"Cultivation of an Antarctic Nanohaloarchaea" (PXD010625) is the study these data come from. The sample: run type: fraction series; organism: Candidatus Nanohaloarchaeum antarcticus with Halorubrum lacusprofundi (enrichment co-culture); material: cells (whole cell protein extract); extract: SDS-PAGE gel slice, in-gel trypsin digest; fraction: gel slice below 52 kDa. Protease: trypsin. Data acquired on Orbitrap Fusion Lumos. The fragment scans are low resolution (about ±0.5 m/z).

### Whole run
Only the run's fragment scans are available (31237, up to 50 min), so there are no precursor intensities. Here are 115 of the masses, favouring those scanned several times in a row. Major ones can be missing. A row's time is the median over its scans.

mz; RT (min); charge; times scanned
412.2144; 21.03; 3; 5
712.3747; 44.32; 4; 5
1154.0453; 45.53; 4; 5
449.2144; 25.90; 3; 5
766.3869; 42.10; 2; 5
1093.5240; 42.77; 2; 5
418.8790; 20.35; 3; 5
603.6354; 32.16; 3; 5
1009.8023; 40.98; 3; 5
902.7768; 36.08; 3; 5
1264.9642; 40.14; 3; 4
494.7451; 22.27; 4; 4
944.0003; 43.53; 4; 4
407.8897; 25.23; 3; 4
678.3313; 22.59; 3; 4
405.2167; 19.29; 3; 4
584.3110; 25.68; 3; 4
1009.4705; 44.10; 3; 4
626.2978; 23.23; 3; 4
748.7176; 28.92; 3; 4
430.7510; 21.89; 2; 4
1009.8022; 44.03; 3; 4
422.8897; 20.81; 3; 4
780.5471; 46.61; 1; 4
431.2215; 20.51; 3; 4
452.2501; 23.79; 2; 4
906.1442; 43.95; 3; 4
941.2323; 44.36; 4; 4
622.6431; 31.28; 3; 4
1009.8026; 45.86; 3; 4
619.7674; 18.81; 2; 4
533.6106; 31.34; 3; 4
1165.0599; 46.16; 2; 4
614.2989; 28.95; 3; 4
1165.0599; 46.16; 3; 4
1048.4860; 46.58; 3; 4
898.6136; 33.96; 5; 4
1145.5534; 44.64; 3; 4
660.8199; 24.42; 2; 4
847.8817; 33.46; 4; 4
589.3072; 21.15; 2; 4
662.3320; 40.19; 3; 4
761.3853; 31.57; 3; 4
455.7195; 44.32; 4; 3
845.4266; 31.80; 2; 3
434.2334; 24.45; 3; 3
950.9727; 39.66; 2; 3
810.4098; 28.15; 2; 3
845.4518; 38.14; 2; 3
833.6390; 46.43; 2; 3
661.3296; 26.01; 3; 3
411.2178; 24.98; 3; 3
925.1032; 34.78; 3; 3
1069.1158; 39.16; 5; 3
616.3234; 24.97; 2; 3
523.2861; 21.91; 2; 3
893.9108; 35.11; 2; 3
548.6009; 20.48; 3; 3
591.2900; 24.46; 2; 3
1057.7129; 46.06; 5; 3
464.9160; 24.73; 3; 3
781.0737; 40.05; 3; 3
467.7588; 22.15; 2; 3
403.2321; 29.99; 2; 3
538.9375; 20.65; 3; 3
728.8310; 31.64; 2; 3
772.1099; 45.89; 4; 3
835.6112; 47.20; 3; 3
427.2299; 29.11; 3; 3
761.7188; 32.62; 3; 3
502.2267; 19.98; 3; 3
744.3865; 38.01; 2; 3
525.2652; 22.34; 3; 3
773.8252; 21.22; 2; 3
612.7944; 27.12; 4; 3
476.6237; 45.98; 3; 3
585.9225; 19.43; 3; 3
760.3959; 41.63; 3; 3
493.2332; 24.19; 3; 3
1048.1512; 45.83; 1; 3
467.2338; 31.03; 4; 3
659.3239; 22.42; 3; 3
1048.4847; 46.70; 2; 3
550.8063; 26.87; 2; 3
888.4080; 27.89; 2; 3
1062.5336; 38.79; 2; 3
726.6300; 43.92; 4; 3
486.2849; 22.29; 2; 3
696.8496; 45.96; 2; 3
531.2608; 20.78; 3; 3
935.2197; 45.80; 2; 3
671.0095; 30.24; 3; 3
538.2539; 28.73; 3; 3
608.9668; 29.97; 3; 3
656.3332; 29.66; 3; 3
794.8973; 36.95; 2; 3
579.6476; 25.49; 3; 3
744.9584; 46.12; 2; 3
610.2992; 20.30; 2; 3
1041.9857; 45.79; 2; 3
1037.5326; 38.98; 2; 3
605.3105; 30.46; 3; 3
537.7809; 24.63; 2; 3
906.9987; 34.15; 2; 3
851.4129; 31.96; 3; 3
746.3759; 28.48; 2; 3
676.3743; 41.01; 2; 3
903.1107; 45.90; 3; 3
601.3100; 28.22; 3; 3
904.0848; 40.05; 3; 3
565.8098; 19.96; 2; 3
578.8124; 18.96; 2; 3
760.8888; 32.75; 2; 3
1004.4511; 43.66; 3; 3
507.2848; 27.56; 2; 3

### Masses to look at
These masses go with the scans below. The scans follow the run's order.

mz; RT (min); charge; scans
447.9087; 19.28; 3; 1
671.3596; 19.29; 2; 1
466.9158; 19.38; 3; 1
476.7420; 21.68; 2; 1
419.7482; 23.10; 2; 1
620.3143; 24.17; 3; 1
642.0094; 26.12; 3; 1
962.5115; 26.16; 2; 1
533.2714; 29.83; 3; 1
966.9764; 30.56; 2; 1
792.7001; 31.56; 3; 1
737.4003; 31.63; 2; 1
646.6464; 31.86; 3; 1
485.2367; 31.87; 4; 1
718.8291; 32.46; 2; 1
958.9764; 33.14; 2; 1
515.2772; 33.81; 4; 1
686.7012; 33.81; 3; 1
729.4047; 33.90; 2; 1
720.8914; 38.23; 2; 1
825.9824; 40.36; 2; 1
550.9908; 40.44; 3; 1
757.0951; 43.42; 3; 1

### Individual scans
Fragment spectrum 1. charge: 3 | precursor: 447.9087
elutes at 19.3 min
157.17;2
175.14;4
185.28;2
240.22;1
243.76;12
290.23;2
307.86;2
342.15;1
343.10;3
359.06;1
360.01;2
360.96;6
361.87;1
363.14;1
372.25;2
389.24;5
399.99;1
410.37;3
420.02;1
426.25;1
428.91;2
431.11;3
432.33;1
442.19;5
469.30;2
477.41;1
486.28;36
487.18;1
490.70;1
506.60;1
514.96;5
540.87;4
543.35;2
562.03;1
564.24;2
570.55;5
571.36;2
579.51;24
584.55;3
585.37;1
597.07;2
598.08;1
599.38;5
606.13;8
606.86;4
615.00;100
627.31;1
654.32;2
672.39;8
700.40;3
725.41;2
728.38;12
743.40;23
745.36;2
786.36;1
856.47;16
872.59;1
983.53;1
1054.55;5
Labelled peaks:
y1+ +R	175.14
y3+ +VD	389.24
y4+ +P	486.28
y4++	243.76
y6+ +EK	743.40
y8++ +RE	514.96
y9++ +E	579.51
y10++ +A	615.00
b5+	599.38
b6+ +E	728.38
b7+ +K	856.47
b7++	428.91
b10++ +PVD	584.55
y4-NH3+	469.30
y6-H2O+	725.41
y4+ 13C	487.18
Assignment: IAEREEKPVDR, 99%

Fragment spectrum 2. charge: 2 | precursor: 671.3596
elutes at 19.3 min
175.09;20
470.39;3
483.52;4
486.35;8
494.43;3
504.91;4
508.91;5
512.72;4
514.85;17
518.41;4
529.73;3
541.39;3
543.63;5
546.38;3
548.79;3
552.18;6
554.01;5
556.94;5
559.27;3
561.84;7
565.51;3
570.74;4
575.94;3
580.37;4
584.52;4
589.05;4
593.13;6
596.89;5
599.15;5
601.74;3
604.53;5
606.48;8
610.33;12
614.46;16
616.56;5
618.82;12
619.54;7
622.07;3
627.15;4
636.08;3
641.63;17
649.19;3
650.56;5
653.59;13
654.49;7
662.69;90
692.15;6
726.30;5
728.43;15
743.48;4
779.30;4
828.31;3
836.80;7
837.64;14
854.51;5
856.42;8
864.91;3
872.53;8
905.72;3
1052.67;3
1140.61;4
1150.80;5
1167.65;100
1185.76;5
The same neutral mass as scan 1, at another charge and at about the same time. Shared peaks include scan 1's b6+, b7+, y1+, y4+, y6+ and y8++.
Labelled peaks:
y1+ +R	175.09
y4+ +PVD	486.35
y5+ +K	614.46
y6+ +E	743.48
y7+ +E	872.53
y8++ +R	514.85
b4+	470.39
b6+ +EE	728.43
b7+ +K	856.42
b9+ +PV	1052.67
b10+ +D	1167.65
y7-H2O+	854.51
y9-NH3+	1140.61
precursor-H2O++	662.69
Assignment: IAEREEKPVDR, 99%

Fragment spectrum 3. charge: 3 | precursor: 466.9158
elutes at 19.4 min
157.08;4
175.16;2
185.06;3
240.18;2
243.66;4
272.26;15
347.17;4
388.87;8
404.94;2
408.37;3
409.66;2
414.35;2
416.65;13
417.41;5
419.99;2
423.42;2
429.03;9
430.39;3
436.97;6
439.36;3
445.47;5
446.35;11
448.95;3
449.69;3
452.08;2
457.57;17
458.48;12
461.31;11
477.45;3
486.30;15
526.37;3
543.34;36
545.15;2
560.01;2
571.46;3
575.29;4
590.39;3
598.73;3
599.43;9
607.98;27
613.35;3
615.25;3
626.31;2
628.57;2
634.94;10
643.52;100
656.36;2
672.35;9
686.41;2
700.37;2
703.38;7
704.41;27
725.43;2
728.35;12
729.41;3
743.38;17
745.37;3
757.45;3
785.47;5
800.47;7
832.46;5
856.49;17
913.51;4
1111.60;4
Labelled peaks: no ion series assigned
Assignment: no reliable match

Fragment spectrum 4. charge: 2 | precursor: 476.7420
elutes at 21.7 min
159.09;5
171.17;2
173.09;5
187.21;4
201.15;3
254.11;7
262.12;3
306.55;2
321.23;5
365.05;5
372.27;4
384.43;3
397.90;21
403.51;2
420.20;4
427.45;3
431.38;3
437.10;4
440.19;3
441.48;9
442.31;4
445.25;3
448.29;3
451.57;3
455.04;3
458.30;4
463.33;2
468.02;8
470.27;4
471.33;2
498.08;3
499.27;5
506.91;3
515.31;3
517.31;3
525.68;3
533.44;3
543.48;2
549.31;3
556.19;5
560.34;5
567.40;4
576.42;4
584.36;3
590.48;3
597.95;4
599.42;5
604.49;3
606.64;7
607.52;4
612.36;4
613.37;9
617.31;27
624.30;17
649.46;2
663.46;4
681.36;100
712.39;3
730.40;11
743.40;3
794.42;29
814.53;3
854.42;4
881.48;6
Labelled peaks:
y3+ +SSK	321.23
y4+ +V	420.20
y6+ +GM(+15.99)	624.30
y7+ +G	681.36
y8+ +L	794.42
y8++	397.90
y9+ +S	881.48
y9++	441.48
b2+ +AS	159.09
y5-H2O+	549.31
b3-H2O+	254.11
b6-H2O+	515.31
precursor-H2O++	468.02
Assignment: ASLGGM(+15.99)VSSK, 99%

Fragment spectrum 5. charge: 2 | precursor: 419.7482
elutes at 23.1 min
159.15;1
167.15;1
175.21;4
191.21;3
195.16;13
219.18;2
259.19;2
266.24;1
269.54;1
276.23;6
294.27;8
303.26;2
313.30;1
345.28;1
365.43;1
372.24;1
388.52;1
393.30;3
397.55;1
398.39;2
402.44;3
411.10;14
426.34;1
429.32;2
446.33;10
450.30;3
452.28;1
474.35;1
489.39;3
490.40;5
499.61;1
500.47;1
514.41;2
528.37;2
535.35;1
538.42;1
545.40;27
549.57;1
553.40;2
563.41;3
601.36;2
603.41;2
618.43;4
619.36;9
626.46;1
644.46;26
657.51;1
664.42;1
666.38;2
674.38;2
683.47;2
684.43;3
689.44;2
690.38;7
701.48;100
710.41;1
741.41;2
Labelled peaks:
y1+ +R	175.21
y4+ +GLT	446.33
y5+ +V	545.40
y6+ +V	644.46
y7+ +G	701.48
b2+ +HG	195.16
b3+ +V	294.27
b4+ +V	393.30
b5+ +G	450.30
b6+ +L	563.41
y2-NH3+	259.19
y7-NH3+	684.43
precursor-H2O++	411.10
Assignment: HGVVGLTR, 99%

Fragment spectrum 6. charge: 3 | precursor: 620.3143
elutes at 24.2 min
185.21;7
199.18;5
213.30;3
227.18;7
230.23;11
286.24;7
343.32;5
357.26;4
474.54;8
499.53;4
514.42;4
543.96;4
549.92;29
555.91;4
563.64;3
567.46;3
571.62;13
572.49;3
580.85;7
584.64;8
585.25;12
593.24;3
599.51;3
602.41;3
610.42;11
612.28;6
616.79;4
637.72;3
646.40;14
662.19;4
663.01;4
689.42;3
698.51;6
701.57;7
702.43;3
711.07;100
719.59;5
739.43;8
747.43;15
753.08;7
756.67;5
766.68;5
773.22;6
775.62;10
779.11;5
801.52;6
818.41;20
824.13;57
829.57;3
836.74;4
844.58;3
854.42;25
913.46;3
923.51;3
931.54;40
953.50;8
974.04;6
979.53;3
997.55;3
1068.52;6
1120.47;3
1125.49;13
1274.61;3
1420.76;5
Labelled peaks:
y8+	979.53
y12+	1420.76
y12++	711.07
y13++ +E	775.62
y14++ +P	824.13
y14+++	549.92
b2+ +VI	213.30
a2+	185.21
Assignment: VIPEPTNEGQRYQAEK, 90%

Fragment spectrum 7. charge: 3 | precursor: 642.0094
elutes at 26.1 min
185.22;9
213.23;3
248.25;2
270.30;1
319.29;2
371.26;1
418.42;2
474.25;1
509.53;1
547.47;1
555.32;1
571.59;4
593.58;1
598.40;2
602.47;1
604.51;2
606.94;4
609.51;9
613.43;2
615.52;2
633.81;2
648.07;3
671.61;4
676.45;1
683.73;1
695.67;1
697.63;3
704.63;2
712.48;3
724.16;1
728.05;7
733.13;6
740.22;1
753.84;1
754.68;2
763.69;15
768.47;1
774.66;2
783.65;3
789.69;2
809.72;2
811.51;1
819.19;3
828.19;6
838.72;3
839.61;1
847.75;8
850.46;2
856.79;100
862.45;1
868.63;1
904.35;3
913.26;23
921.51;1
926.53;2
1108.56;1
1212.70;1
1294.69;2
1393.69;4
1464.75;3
Labelled peaks:
y3+ +ATK	319.29
y11+	1212.70
y11++	606.94
y12++ +E	671.61
y13++ +L	728.05
y14++ +A	763.69
y15++ +E	828.19
y16++ +G	856.79
y16+++	571.59
y17++ +L	913.26
b2+ +VL	213.23
b7+	712.48
b13++	704.63
y15-H2O++	819.19
y16-H2O++	847.75
a2+	185.22
Assignment: VLGEALEGHREESVVATK, 99%

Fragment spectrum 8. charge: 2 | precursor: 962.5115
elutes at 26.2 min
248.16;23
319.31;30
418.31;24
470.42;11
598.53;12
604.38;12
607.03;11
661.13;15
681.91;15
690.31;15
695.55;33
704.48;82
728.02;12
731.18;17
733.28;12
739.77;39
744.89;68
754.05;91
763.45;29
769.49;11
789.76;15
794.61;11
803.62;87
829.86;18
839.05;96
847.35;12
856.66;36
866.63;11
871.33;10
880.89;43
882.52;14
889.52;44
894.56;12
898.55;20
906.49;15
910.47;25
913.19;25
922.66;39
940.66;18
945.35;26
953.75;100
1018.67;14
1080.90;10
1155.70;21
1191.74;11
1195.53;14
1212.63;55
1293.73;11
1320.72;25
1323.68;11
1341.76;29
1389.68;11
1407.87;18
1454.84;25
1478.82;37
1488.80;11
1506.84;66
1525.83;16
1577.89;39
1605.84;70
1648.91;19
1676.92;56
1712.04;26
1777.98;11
The same neutral mass as scan 7, at another charge and at about the same time. The peaks in common include that scan's b13++, y3+, y11+, y11++, y13++, y14++, y16++ and y17++.
Labelled peaks:
y2+ +TK	248.16
y3+ +A	319.31
y4+ +V	418.31
y6+ +SV	604.38
y9+ +REE	1018.67
y10+ +H	1155.70
y11+ +G	1212.63
y11++	607.03
y12+ +E	1341.76
y13+ +L	1454.84
y13++	728.02
y14+ +A	1525.83
y14++	763.45
y16+ +GE	1712.04
y16++	856.66
y17++ +L	913.19
b5+	470.42
b8+ +LEG	769.49
b9+ +H	906.49
b11+ +RE	1191.74
b12+ +E	1320.72
b12++	661.13
b13+ +S	1407.87
b13++	704.48
b14+ +V	1506.84
b14++	754.05
b15+ +V	1605.84
b15++	803.62
b16+ +A	1676.92
b16++	839.05
b17+ +T	1777.98
b17++	889.52
y12-H2O+	1323.68
b13-H2O+	1389.68
b14-H2O+	1488.80
a16+	1648.91
precursor-H2O++	953.75
Assignment: VLGEALEGHREESVVATK, 99%

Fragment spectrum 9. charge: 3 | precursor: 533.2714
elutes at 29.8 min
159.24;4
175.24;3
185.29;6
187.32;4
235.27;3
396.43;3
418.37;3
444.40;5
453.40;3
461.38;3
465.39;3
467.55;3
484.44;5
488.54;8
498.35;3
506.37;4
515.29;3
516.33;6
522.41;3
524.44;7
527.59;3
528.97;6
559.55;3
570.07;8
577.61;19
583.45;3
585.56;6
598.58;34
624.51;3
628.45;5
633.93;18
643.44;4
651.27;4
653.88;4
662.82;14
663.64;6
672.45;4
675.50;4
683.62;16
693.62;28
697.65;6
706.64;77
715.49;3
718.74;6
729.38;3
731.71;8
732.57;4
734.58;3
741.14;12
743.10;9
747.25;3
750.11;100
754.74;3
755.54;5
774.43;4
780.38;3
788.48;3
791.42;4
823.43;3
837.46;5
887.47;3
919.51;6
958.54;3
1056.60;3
Labelled peaks:
y1+ +R	175.24
y6+	791.42
y8++ +AL	488.54
y10++ +GY	598.58
y11++ +E	662.82
y12++ +S	706.64
y13++ +S	750.11
b11++	577.61
y6-NH3+	774.43
y13-H2O++	741.14
Assignment: VSSEGYALMTDRIR, 99%

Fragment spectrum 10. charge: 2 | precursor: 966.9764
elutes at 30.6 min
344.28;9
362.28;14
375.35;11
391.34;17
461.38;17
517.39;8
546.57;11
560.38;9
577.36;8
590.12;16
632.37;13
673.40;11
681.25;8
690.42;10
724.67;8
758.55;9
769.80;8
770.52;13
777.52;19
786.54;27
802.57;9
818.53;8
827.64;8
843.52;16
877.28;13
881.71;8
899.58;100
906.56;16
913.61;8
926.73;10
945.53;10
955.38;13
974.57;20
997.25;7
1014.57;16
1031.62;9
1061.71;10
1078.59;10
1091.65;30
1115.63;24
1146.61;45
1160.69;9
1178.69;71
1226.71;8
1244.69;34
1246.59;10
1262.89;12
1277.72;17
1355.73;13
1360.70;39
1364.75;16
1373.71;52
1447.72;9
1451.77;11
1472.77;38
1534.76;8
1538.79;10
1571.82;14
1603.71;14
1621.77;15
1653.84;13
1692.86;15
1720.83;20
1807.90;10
Labelled peaks:
y4+	517.39
y5+ +D	632.37
y7+ +GI	802.57
y8+ +P	899.58
y9+ +D	1014.57
y10+ +T	1115.63
y11+ +E	1244.69
y12+ +E	1373.71
y13+ +V	1472.77
y14+ +V	1571.82
y14++	786.54
b3+ +ITM(+15.99)	362.28
b4+ +V	461.38
b5+ +V	560.38
b7+ +EE	818.53
y8-H2O+	881.71
y12-H2O+	1355.73
b3-H2O+	344.28
Assignment: ITM(+15.99)VVEETDPGIDQIEK, 99%

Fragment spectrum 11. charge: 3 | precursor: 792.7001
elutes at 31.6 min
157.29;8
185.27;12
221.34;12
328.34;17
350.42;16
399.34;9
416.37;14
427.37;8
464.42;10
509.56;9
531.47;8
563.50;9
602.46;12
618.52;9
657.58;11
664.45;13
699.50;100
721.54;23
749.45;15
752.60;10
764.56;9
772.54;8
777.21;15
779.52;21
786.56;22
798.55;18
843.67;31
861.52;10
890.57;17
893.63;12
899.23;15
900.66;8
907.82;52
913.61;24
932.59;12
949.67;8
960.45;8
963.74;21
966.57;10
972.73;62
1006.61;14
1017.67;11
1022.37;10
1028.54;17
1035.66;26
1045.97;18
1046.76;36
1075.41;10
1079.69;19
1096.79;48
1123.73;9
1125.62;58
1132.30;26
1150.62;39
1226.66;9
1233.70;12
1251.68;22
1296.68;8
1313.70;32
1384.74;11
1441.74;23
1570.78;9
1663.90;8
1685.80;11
Labelled peaks:
y4+	464.42
y6+ +AE	664.45
y7+ +D	779.52
y9+ +QK	1035.66
y10+ +D	1150.62
y11+ +Y	1313.70
y11++	657.58
y12+ +A	1384.74
y13+ +G	1441.74
y13++	721.54
y14+ +E	1570.78
y15+ +D	1685.80
y15++	843.67
y16++ +E	907.82
y17++ +E	972.73
y18++ +F	1045.97
y19++ +T	1096.79
y20++ +A	1132.30
b2+ +IA	185.27
b11+	1226.66
y8-NH3+	890.57
y9-H2O+	1017.67
y11-NH3+	1296.68
y17-H2O++	963.74
a2+	157.29
Assignment: IATFEEDEGAYDQKDAEGFIK, 99%

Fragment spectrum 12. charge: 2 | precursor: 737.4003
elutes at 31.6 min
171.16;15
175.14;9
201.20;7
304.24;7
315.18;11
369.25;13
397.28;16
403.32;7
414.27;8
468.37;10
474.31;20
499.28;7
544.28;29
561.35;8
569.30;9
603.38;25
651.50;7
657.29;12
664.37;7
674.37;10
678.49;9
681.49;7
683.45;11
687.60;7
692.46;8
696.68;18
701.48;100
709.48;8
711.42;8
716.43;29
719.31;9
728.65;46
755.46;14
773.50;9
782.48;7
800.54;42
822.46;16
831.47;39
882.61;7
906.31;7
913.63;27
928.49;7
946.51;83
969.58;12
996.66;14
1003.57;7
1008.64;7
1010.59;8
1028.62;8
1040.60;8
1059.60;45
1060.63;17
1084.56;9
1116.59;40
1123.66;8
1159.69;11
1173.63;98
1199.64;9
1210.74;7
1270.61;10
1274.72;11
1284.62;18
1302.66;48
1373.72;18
Labelled peaks:
y7+	701.48
y8+ +V	800.54
y9+ +I	913.63
y11+ +VM(+15.99)	1159.69
y12+ +D	1274.72
b3+ +QAD	315.18
b4+ +V	414.27
b5+ +M(+15.99)	561.35
b6+ +I	674.37
b7+ +V	773.50
b10+ +PGT	1028.62
y7-H2O+	683.45
y8-H2O+	782.48
b4-NH3+	397.28
b5-NH3+	544.28
b6-NH3+	657.29
b7-H2O+	755.46
b10-H2O+	1010.59
b11-H2O+	1123.66
precursor-H2O++	728.65
Assignment: QADVM(+15.99)IVPGTIVSK, 99%

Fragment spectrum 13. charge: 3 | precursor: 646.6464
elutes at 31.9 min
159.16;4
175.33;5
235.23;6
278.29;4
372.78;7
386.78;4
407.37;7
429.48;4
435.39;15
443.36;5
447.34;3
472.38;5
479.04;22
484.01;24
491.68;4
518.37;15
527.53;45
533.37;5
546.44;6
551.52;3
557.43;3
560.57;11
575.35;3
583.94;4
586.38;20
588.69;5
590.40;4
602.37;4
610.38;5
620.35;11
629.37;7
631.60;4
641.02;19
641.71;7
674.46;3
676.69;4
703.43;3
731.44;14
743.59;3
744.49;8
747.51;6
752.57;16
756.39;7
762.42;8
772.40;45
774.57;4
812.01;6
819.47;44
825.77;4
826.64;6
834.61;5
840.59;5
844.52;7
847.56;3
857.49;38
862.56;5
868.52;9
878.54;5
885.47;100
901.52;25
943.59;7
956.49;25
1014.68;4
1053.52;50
Labelled peaks:
y3+ +FLR	435.39
y6+ +DPD	762.42
y7+ +G	819.47
y8+ +H	956.49
y8++	479.04
y9+ +P	1053.52
y9++	527.53
y10++ +L	583.94
y14++	834.61
b5+	586.38
b6+ +W	772.40
b7+ +L	885.47
b7++	443.36
b9++ +PH	560.57
b13++	752.57
y4-NH3+	533.37
y5-H2O+	629.37
y9-H2O++	518.37
b7-NH3+	868.52
a7+	857.49
y6-H2O+ or a6+	744.49
precursor-H2O+++	641.02
W immonium	159.16
Assignment: NREGEWLPHGDPDFLR, 99%

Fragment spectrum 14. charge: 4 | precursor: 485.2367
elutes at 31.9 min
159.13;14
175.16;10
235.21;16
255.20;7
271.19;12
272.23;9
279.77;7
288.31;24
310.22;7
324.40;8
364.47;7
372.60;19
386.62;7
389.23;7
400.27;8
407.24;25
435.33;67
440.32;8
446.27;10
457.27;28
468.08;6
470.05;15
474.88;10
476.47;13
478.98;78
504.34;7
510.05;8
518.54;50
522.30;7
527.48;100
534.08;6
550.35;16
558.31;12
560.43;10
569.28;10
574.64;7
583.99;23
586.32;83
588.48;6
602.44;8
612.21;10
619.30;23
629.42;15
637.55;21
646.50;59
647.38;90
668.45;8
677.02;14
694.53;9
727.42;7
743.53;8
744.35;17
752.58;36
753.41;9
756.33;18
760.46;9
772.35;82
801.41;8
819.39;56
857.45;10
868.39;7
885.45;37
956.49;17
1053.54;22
The same neutral mass as scan 13, in a different charge state and at about the same time. Shared peaks include that scan's b13++, y3+, y7+, y8+, y8++, y9+, y9++ and y10++.
Labelled peaks:
y1+ +R	175.16
y2+ +L	288.31
y3+ +F	435.33
y4+ +D	550.35
y5+ +P	647.38
y5++	324.40
y7+ +GD	819.39
y8+ +H	956.49
y8++	478.98
y9+ +P	1053.54
y9++	527.48
y10++ +L	583.99
y11++ +W	677.02
b2+ +NR	271.19
b3+ +E	400.27
b4+ +G	457.27
b5+ +E	586.32
b6+ +W	772.35
b6++	386.62
b7+ +L	885.45
b9++ +PH	560.43
b11++ +GD	646.50
b13++ +PD	752.58
y5-H2O+	629.42
y7-H2O+	801.41
b5-NH3+	569.28
b7-NH3+	868.39
b11-H2O++	637.55
b13-H2O++	743.53
a5+	558.31
a7+	857.45
a6+ or y6-H2O+	744.35
W immonium	159.13
Assignment: NREGEWLPHGDPDFLR, 99%

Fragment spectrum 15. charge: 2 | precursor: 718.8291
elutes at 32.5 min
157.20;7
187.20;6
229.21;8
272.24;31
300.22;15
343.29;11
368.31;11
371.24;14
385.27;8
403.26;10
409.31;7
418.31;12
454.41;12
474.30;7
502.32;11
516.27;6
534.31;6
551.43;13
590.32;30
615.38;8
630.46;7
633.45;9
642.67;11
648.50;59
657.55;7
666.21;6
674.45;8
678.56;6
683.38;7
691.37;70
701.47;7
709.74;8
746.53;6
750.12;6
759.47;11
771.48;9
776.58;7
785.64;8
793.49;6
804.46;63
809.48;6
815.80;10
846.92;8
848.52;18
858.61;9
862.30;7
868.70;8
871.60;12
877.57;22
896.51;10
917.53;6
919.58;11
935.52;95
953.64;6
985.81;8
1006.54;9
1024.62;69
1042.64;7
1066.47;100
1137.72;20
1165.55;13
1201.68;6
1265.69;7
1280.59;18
Labelled peaks:
y3+ +NER	418.31
y5+ +GD	590.32
y6+ +T	691.37
y7+ +I	804.46
y8+ +M	935.52
y9+ +M	1066.47
y10+ +V	1165.55
y11+ +D	1280.59
b3+ +GVD	272.24
b4+ +V	371.24
b5+ +M	502.32
b6+ +M	633.45
b7+ +I	746.53
y4-NH3+	516.27
y6-NH3+	674.45
y8-H2O+	917.53
b6-H2O+	615.38
a4+	343.29
a5+	474.30
Assignment: GVDVMMITGDNER, 99%

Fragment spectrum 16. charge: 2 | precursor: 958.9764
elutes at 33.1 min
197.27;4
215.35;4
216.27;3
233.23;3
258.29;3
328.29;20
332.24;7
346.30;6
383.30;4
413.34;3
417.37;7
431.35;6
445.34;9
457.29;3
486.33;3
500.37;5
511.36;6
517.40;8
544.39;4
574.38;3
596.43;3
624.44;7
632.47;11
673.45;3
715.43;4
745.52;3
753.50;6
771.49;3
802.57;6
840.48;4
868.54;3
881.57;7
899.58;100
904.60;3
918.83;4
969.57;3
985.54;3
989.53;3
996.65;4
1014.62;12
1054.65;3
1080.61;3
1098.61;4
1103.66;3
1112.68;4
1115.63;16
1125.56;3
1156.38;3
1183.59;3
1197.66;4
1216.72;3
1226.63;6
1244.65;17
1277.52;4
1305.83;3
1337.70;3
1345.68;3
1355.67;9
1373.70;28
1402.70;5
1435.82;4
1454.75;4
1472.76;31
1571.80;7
Compared with scan 10, the neutral mass is about 16.00 Da lighter. Recurring here: scan 10's y4+, y5+, y8+, y9+, y11+, y12+, y13+ and y14+. Moved by the same mass: scan 10's b3+ to 346.30, b4+ to 445.34, b5+ to 544.39.
Labelled peaks:
y4+	517.40
y5+ +D	632.47
y6+ +I	745.52
y8+ +PG	899.58
y9+ +D	1014.62
y11+ +ET	1244.65
y12+ +E	1373.70
y13+ +V	1472.76
y14+ +V	1571.80
b2+ +IT	215.35
b3+ +M	346.30
b4+ +V	445.34
b5+ +V	544.39
b6+ +E	673.45
y2-H2O+	258.29
y4-NH3+	500.37
y8-H2O+	881.57
y9-H2O+	996.65
y11-H2O+	1226.63
y12-H2O+	1355.67
y13-H2O+	1454.75
b2-H2O+	197.27
b3-H2O+	328.29
a4+	417.37
y10+ or b10+	1115.63
Assignment: ITMVVEETDPGIDQIEK, 99%

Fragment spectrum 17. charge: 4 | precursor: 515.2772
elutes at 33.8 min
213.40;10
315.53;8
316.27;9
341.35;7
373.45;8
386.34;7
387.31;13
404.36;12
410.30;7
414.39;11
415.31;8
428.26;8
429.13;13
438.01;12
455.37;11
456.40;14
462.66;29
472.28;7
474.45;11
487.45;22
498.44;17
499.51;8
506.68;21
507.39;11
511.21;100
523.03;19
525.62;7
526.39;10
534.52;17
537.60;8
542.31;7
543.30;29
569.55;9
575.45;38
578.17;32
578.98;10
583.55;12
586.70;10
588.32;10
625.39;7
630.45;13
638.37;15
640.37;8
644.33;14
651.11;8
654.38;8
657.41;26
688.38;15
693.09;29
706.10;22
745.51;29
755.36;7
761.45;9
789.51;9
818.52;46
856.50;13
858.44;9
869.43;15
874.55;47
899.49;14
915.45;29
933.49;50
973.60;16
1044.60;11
Labelled peaks:
y3+ +KEK	404.36
y5+ +LL	630.45
y6+ +D	745.51
y6++	373.45
y7+ +E	874.55
y7++	438.01
y8+ +V	973.60
y8++	487.45
y9+ +A	1044.60
y9++	523.03
y12++ +PDQ	693.09
y16+++	625.39
y3-NH3+	387.31
y7-H2O+	856.50
b5-H2O+	542.31
b8-NH3+	869.43
b10-H2O++	534.52
b13-H2O++	706.10
y11++ or y17+++	644.33
b12++ or b6-NH3+	657.41
precursor-H2O++++	511.21
Assignment: QGFVKNPDQAVEDLLKEK, 99%

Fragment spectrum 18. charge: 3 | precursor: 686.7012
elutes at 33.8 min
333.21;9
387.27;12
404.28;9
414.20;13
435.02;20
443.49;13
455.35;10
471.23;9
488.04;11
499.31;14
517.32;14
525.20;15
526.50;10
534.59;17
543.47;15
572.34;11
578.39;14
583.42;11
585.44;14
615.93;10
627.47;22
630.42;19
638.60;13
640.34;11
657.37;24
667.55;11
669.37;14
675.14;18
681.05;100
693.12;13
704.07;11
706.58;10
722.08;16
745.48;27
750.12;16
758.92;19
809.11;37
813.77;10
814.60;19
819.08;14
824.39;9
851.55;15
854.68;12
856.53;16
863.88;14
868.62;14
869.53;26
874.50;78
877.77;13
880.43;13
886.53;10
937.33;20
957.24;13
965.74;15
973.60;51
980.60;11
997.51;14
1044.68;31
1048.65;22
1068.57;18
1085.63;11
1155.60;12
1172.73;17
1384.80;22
Same neutral mass as scan 17, in a different charge state and at about the same time. Recurring here: scan 17's y3+, y5+, y6+, y7+, y8+, y9+ and y12++.
Labelled peaks:
y3+ +KEK	404.28
y4+ +L	517.32
y5+ +L	630.42
y6+ +D	745.48
y7+ +E	874.50
y8+ +V	973.60
y9+ +A	1044.68
y10+ +Q	1172.73
y12+ +PD	1384.80
y12++	693.12
y13++ +N	750.12
y16++ +FVK	937.33
y17++ +G	965.74
b3+ +QGF	333.21
b8+	886.53
b10+ +QA	1085.63
b10++	543.47
y3-NH3+	387.27
y7-H2O+	856.53
b15-H2O++	819.08
b12++ or b6-NH3+	657.37
precursor-H2O+++	681.05
Assignment: QGFVKNPDQAVEDLLKEK, 99%

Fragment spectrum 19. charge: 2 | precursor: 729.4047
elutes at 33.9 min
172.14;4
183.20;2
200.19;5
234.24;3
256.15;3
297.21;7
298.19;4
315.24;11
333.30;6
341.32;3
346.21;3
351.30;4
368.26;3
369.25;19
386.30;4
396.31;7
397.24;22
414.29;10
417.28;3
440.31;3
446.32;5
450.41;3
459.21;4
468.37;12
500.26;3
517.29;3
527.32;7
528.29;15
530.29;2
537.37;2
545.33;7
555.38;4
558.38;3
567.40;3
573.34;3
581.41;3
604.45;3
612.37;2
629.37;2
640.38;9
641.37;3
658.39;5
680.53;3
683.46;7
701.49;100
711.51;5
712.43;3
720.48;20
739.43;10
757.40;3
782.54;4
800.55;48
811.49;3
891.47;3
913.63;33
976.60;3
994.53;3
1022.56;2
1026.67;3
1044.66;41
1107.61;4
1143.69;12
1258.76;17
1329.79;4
Compared with scan 12, this peptide measures about 15.99 Da lighter. Shared peaks include scan 12's b4+, y7+, y8+ and y9+. Shifted by that mass: that scan's b5+ to 545.33, b6+ to 658.39, b7+ to 757.40, y11+ to 1143.69, y12+ to 1258.76.
Labelled peaks:
y2+ +SK	234.24
y3+ +V	333.30
y4+ +I	446.32
y6+ +GT	604.45
y7+ +P	701.49
y7++	351.30
y8+ +V	800.55
y9+ +I	913.63
y10+ +M	1044.66
y11+ +V	1143.69
y12+ +D	1258.76
y13+ +A	1329.79
b2+ +QA	200.19
b4+ +DV	414.29
b5+ +M	545.33
b6+ +I	658.39
b7+ +V	757.40
y5-NH3+	530.29
y7-H2O+	683.46
y8-H2O+	782.54
y10-H2O+	1026.67
b2-NH3+	183.20
b3-H2O+	297.21
b4-H2O+	396.31
b4-NH3+	397.24
b5-H2O+	527.32
b5-NH3+	528.29
b6-H2O+	640.38
b7-H2O+	739.43
b10-H2O+	994.53
b11-H2O+	1107.61
a2+	172.14
a4+	386.30
a5+	517.29
b3+ or y3-H2O+	315.24
precursor-H2O++	720.48
Assignment: QADVMIVPGTIVSK, 99%

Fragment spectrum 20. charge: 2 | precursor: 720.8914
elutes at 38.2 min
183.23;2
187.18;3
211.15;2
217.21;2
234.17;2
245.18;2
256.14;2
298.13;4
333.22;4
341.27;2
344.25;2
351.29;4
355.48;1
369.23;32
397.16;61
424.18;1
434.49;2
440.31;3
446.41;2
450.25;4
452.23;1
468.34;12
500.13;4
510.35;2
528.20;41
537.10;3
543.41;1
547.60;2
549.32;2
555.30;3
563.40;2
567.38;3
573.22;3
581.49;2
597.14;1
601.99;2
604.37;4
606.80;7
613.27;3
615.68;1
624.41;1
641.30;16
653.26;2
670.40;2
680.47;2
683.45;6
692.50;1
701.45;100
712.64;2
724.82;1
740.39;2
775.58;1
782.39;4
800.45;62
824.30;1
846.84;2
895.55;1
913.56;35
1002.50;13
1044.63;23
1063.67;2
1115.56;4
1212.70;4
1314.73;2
Against scan 19, the neutral mass is about 17.03 Da lighter. Recurring here: scan 19's y3+, y4+, y6+, y7+, y7++, y8+, y9+ and y10+. Moved by the same mass: scan 19's b2+ to 183.23, b4+ to 397.16, b5+ to 528.20, b6+ to 641.30, b7+ to 740.39.
Labelled peaks:
y2+ +SK	234.17
y3+ +V	333.22
y4+ +I	446.41
y6+ +GT	604.37
y7+ +P	701.45
y7++	351.29
y8+ +V	800.45
y9+ +I	913.56
y10+ +M	1044.63
b2+ +(-17.03)-QA	183.23
b3+ +D	298.13
b4+ +V	397.16
b5+ +M	528.20
b6+ +I	641.30
b7+ +V	740.39
y2-NH3+	217.21
y7-H2O+	683.45
y8-H2O+	782.39
a4+	369.23
a5+	500.13
a6+	613.27
Assignment: (-17.03)-QADVMIVPGTIVSK, 99%

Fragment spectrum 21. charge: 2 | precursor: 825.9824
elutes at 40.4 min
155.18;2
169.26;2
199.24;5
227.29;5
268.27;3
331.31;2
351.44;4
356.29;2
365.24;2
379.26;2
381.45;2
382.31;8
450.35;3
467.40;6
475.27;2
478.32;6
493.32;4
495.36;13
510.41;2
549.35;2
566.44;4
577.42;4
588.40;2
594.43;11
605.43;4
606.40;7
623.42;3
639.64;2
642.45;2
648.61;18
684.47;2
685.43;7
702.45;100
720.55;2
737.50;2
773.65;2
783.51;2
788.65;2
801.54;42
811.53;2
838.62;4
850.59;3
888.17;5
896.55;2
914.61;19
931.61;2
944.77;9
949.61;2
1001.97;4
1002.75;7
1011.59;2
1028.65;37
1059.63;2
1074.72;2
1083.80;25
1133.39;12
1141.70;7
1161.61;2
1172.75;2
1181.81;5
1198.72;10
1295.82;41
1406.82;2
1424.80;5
Labelled peaks:
y6+	702.45
y7+ +V	801.54
y8+ +I	914.61
y9+ +N	1028.65
y10+ +L	1141.70
y11+ +G	1198.72
y12+ +P	1295.82
y12++	648.61
y13+ +E	1424.80
b2+ +LL	227.29
b3+ +E	356.29
b6+ +PGL	623.42
b7+ +N	737.50
b8+ +I	850.59
b9+ +V	949.61
y5-NH3+	588.40
y6-NH3+	685.43
y7-H2O+	783.51
y8-H2O+	896.55
y11-NH3+	1181.81
y13-H2O+	1406.82
b5-NH3+	493.32
b6-NH3+	606.40
b7-NH3+	720.55
b9-H2O+	931.61
a2+	199.24
Assignment: LLEPGLNIVPPFVSR, 99%

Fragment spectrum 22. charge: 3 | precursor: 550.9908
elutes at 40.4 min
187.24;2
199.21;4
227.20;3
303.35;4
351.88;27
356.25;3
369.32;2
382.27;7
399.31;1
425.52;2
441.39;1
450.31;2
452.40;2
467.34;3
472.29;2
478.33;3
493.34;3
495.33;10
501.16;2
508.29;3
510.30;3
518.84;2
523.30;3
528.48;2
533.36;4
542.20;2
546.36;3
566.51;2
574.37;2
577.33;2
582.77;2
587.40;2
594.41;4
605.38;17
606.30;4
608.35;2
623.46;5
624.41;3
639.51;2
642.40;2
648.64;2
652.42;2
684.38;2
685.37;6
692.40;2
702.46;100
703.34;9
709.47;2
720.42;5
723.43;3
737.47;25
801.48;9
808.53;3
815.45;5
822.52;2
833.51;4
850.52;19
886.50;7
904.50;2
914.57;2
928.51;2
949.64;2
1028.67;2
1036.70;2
The same neutral mass as scan 21, in a different charge state and at about the same time. Recurring here: that scan's b3+, b6+, b7+, b8+, b9+, y6+, y7+ and y8+.
Labelled peaks:
y4+	508.29
y5+ +P	605.38
y6+ +P	702.46
y6++	351.88
y7+ +V	801.48
y8+ +I	914.57
b2+ +LL	227.20
b3+ +E	356.25
b5+ +PG	510.30
b6+ +L	623.46
b7+ +N	737.47
b8+ +I	850.52
b9+ +V	949.64
y6-H2O+	684.38
y6-NH3+	685.37
b7-NH3+	720.42
b8-NH3+	833.51
a2+	199.21
y5+ 13C	606.30
y6+ 13C	703.34
Assignment: LLEPGLNIVPPFVSR, 99%

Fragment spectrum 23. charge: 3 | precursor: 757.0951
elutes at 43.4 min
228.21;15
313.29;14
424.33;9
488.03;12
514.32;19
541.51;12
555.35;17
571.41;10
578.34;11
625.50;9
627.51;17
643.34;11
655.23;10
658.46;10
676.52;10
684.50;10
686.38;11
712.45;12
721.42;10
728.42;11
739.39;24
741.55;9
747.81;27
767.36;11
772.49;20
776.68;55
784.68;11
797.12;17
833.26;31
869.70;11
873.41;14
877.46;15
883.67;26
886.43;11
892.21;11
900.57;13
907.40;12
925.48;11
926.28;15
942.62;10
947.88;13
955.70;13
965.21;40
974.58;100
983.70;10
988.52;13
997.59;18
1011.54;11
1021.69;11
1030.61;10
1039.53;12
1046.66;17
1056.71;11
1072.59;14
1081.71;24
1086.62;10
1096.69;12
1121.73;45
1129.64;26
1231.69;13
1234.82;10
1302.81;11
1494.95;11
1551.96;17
Labelled peaks:
y4+	514.32
y5+ +L	627.51
y7+ +HL	877.46
y8+ +P	974.58
y8++	488.03
y9+ +F	1121.73
y10+ +L	1234.82
y12+ +PY	1494.95
y13+ +G	1551.96
y13++	776.68
y14++ +I	833.26
y15++ +T	883.67
y16++ +Y	965.21
y17++ +I	1021.69
b3+ +VGA	228.21
b16-H2O++	869.70
a4+	313.29
Assignment: VGAIYTIGPYLFPHLLPELR, 99%

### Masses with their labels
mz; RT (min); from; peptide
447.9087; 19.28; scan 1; IAEREEKPVDR
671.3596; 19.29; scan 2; IAEREEKPVDR
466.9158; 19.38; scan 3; no label
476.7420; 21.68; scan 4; ASLGGM(+15.99)VSSK
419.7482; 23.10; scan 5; HGVVGLTR
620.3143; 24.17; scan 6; VIPEPTNEGQRYQAEK
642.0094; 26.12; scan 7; VLGEALEGHREESVVATK
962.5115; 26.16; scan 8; VLGEALEGHREESVVATK
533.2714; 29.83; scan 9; VSSEGYALMTDRIR
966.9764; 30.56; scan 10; ITM(+15.99)VVEETDPGIDQIEK
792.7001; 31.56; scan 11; IATFEEDEGAYDQKDAEGFIK
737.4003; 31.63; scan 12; QADVM(+15.99)IVPGTIVSK
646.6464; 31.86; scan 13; NREGEWLPHGDPDFLR
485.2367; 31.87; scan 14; NREGEWLPHGDPDFLR
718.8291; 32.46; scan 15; GVDVMMITGDNER
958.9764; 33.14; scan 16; ITMVVEETDPGIDQIEK
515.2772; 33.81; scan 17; QGFVKNPDQAVEDLLKEK
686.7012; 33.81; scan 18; QGFVKNPDQAVEDLLKEK
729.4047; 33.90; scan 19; QADVMIVPGTIVSK
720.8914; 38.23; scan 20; (-17.03)-QADVMIVPGTIVSK
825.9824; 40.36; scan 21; LLEPGLNIVPPFVSR
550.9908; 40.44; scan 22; LLEPGLNIVPPFVSR
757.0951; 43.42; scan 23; VGAIYTIGPYLFPHLLPELR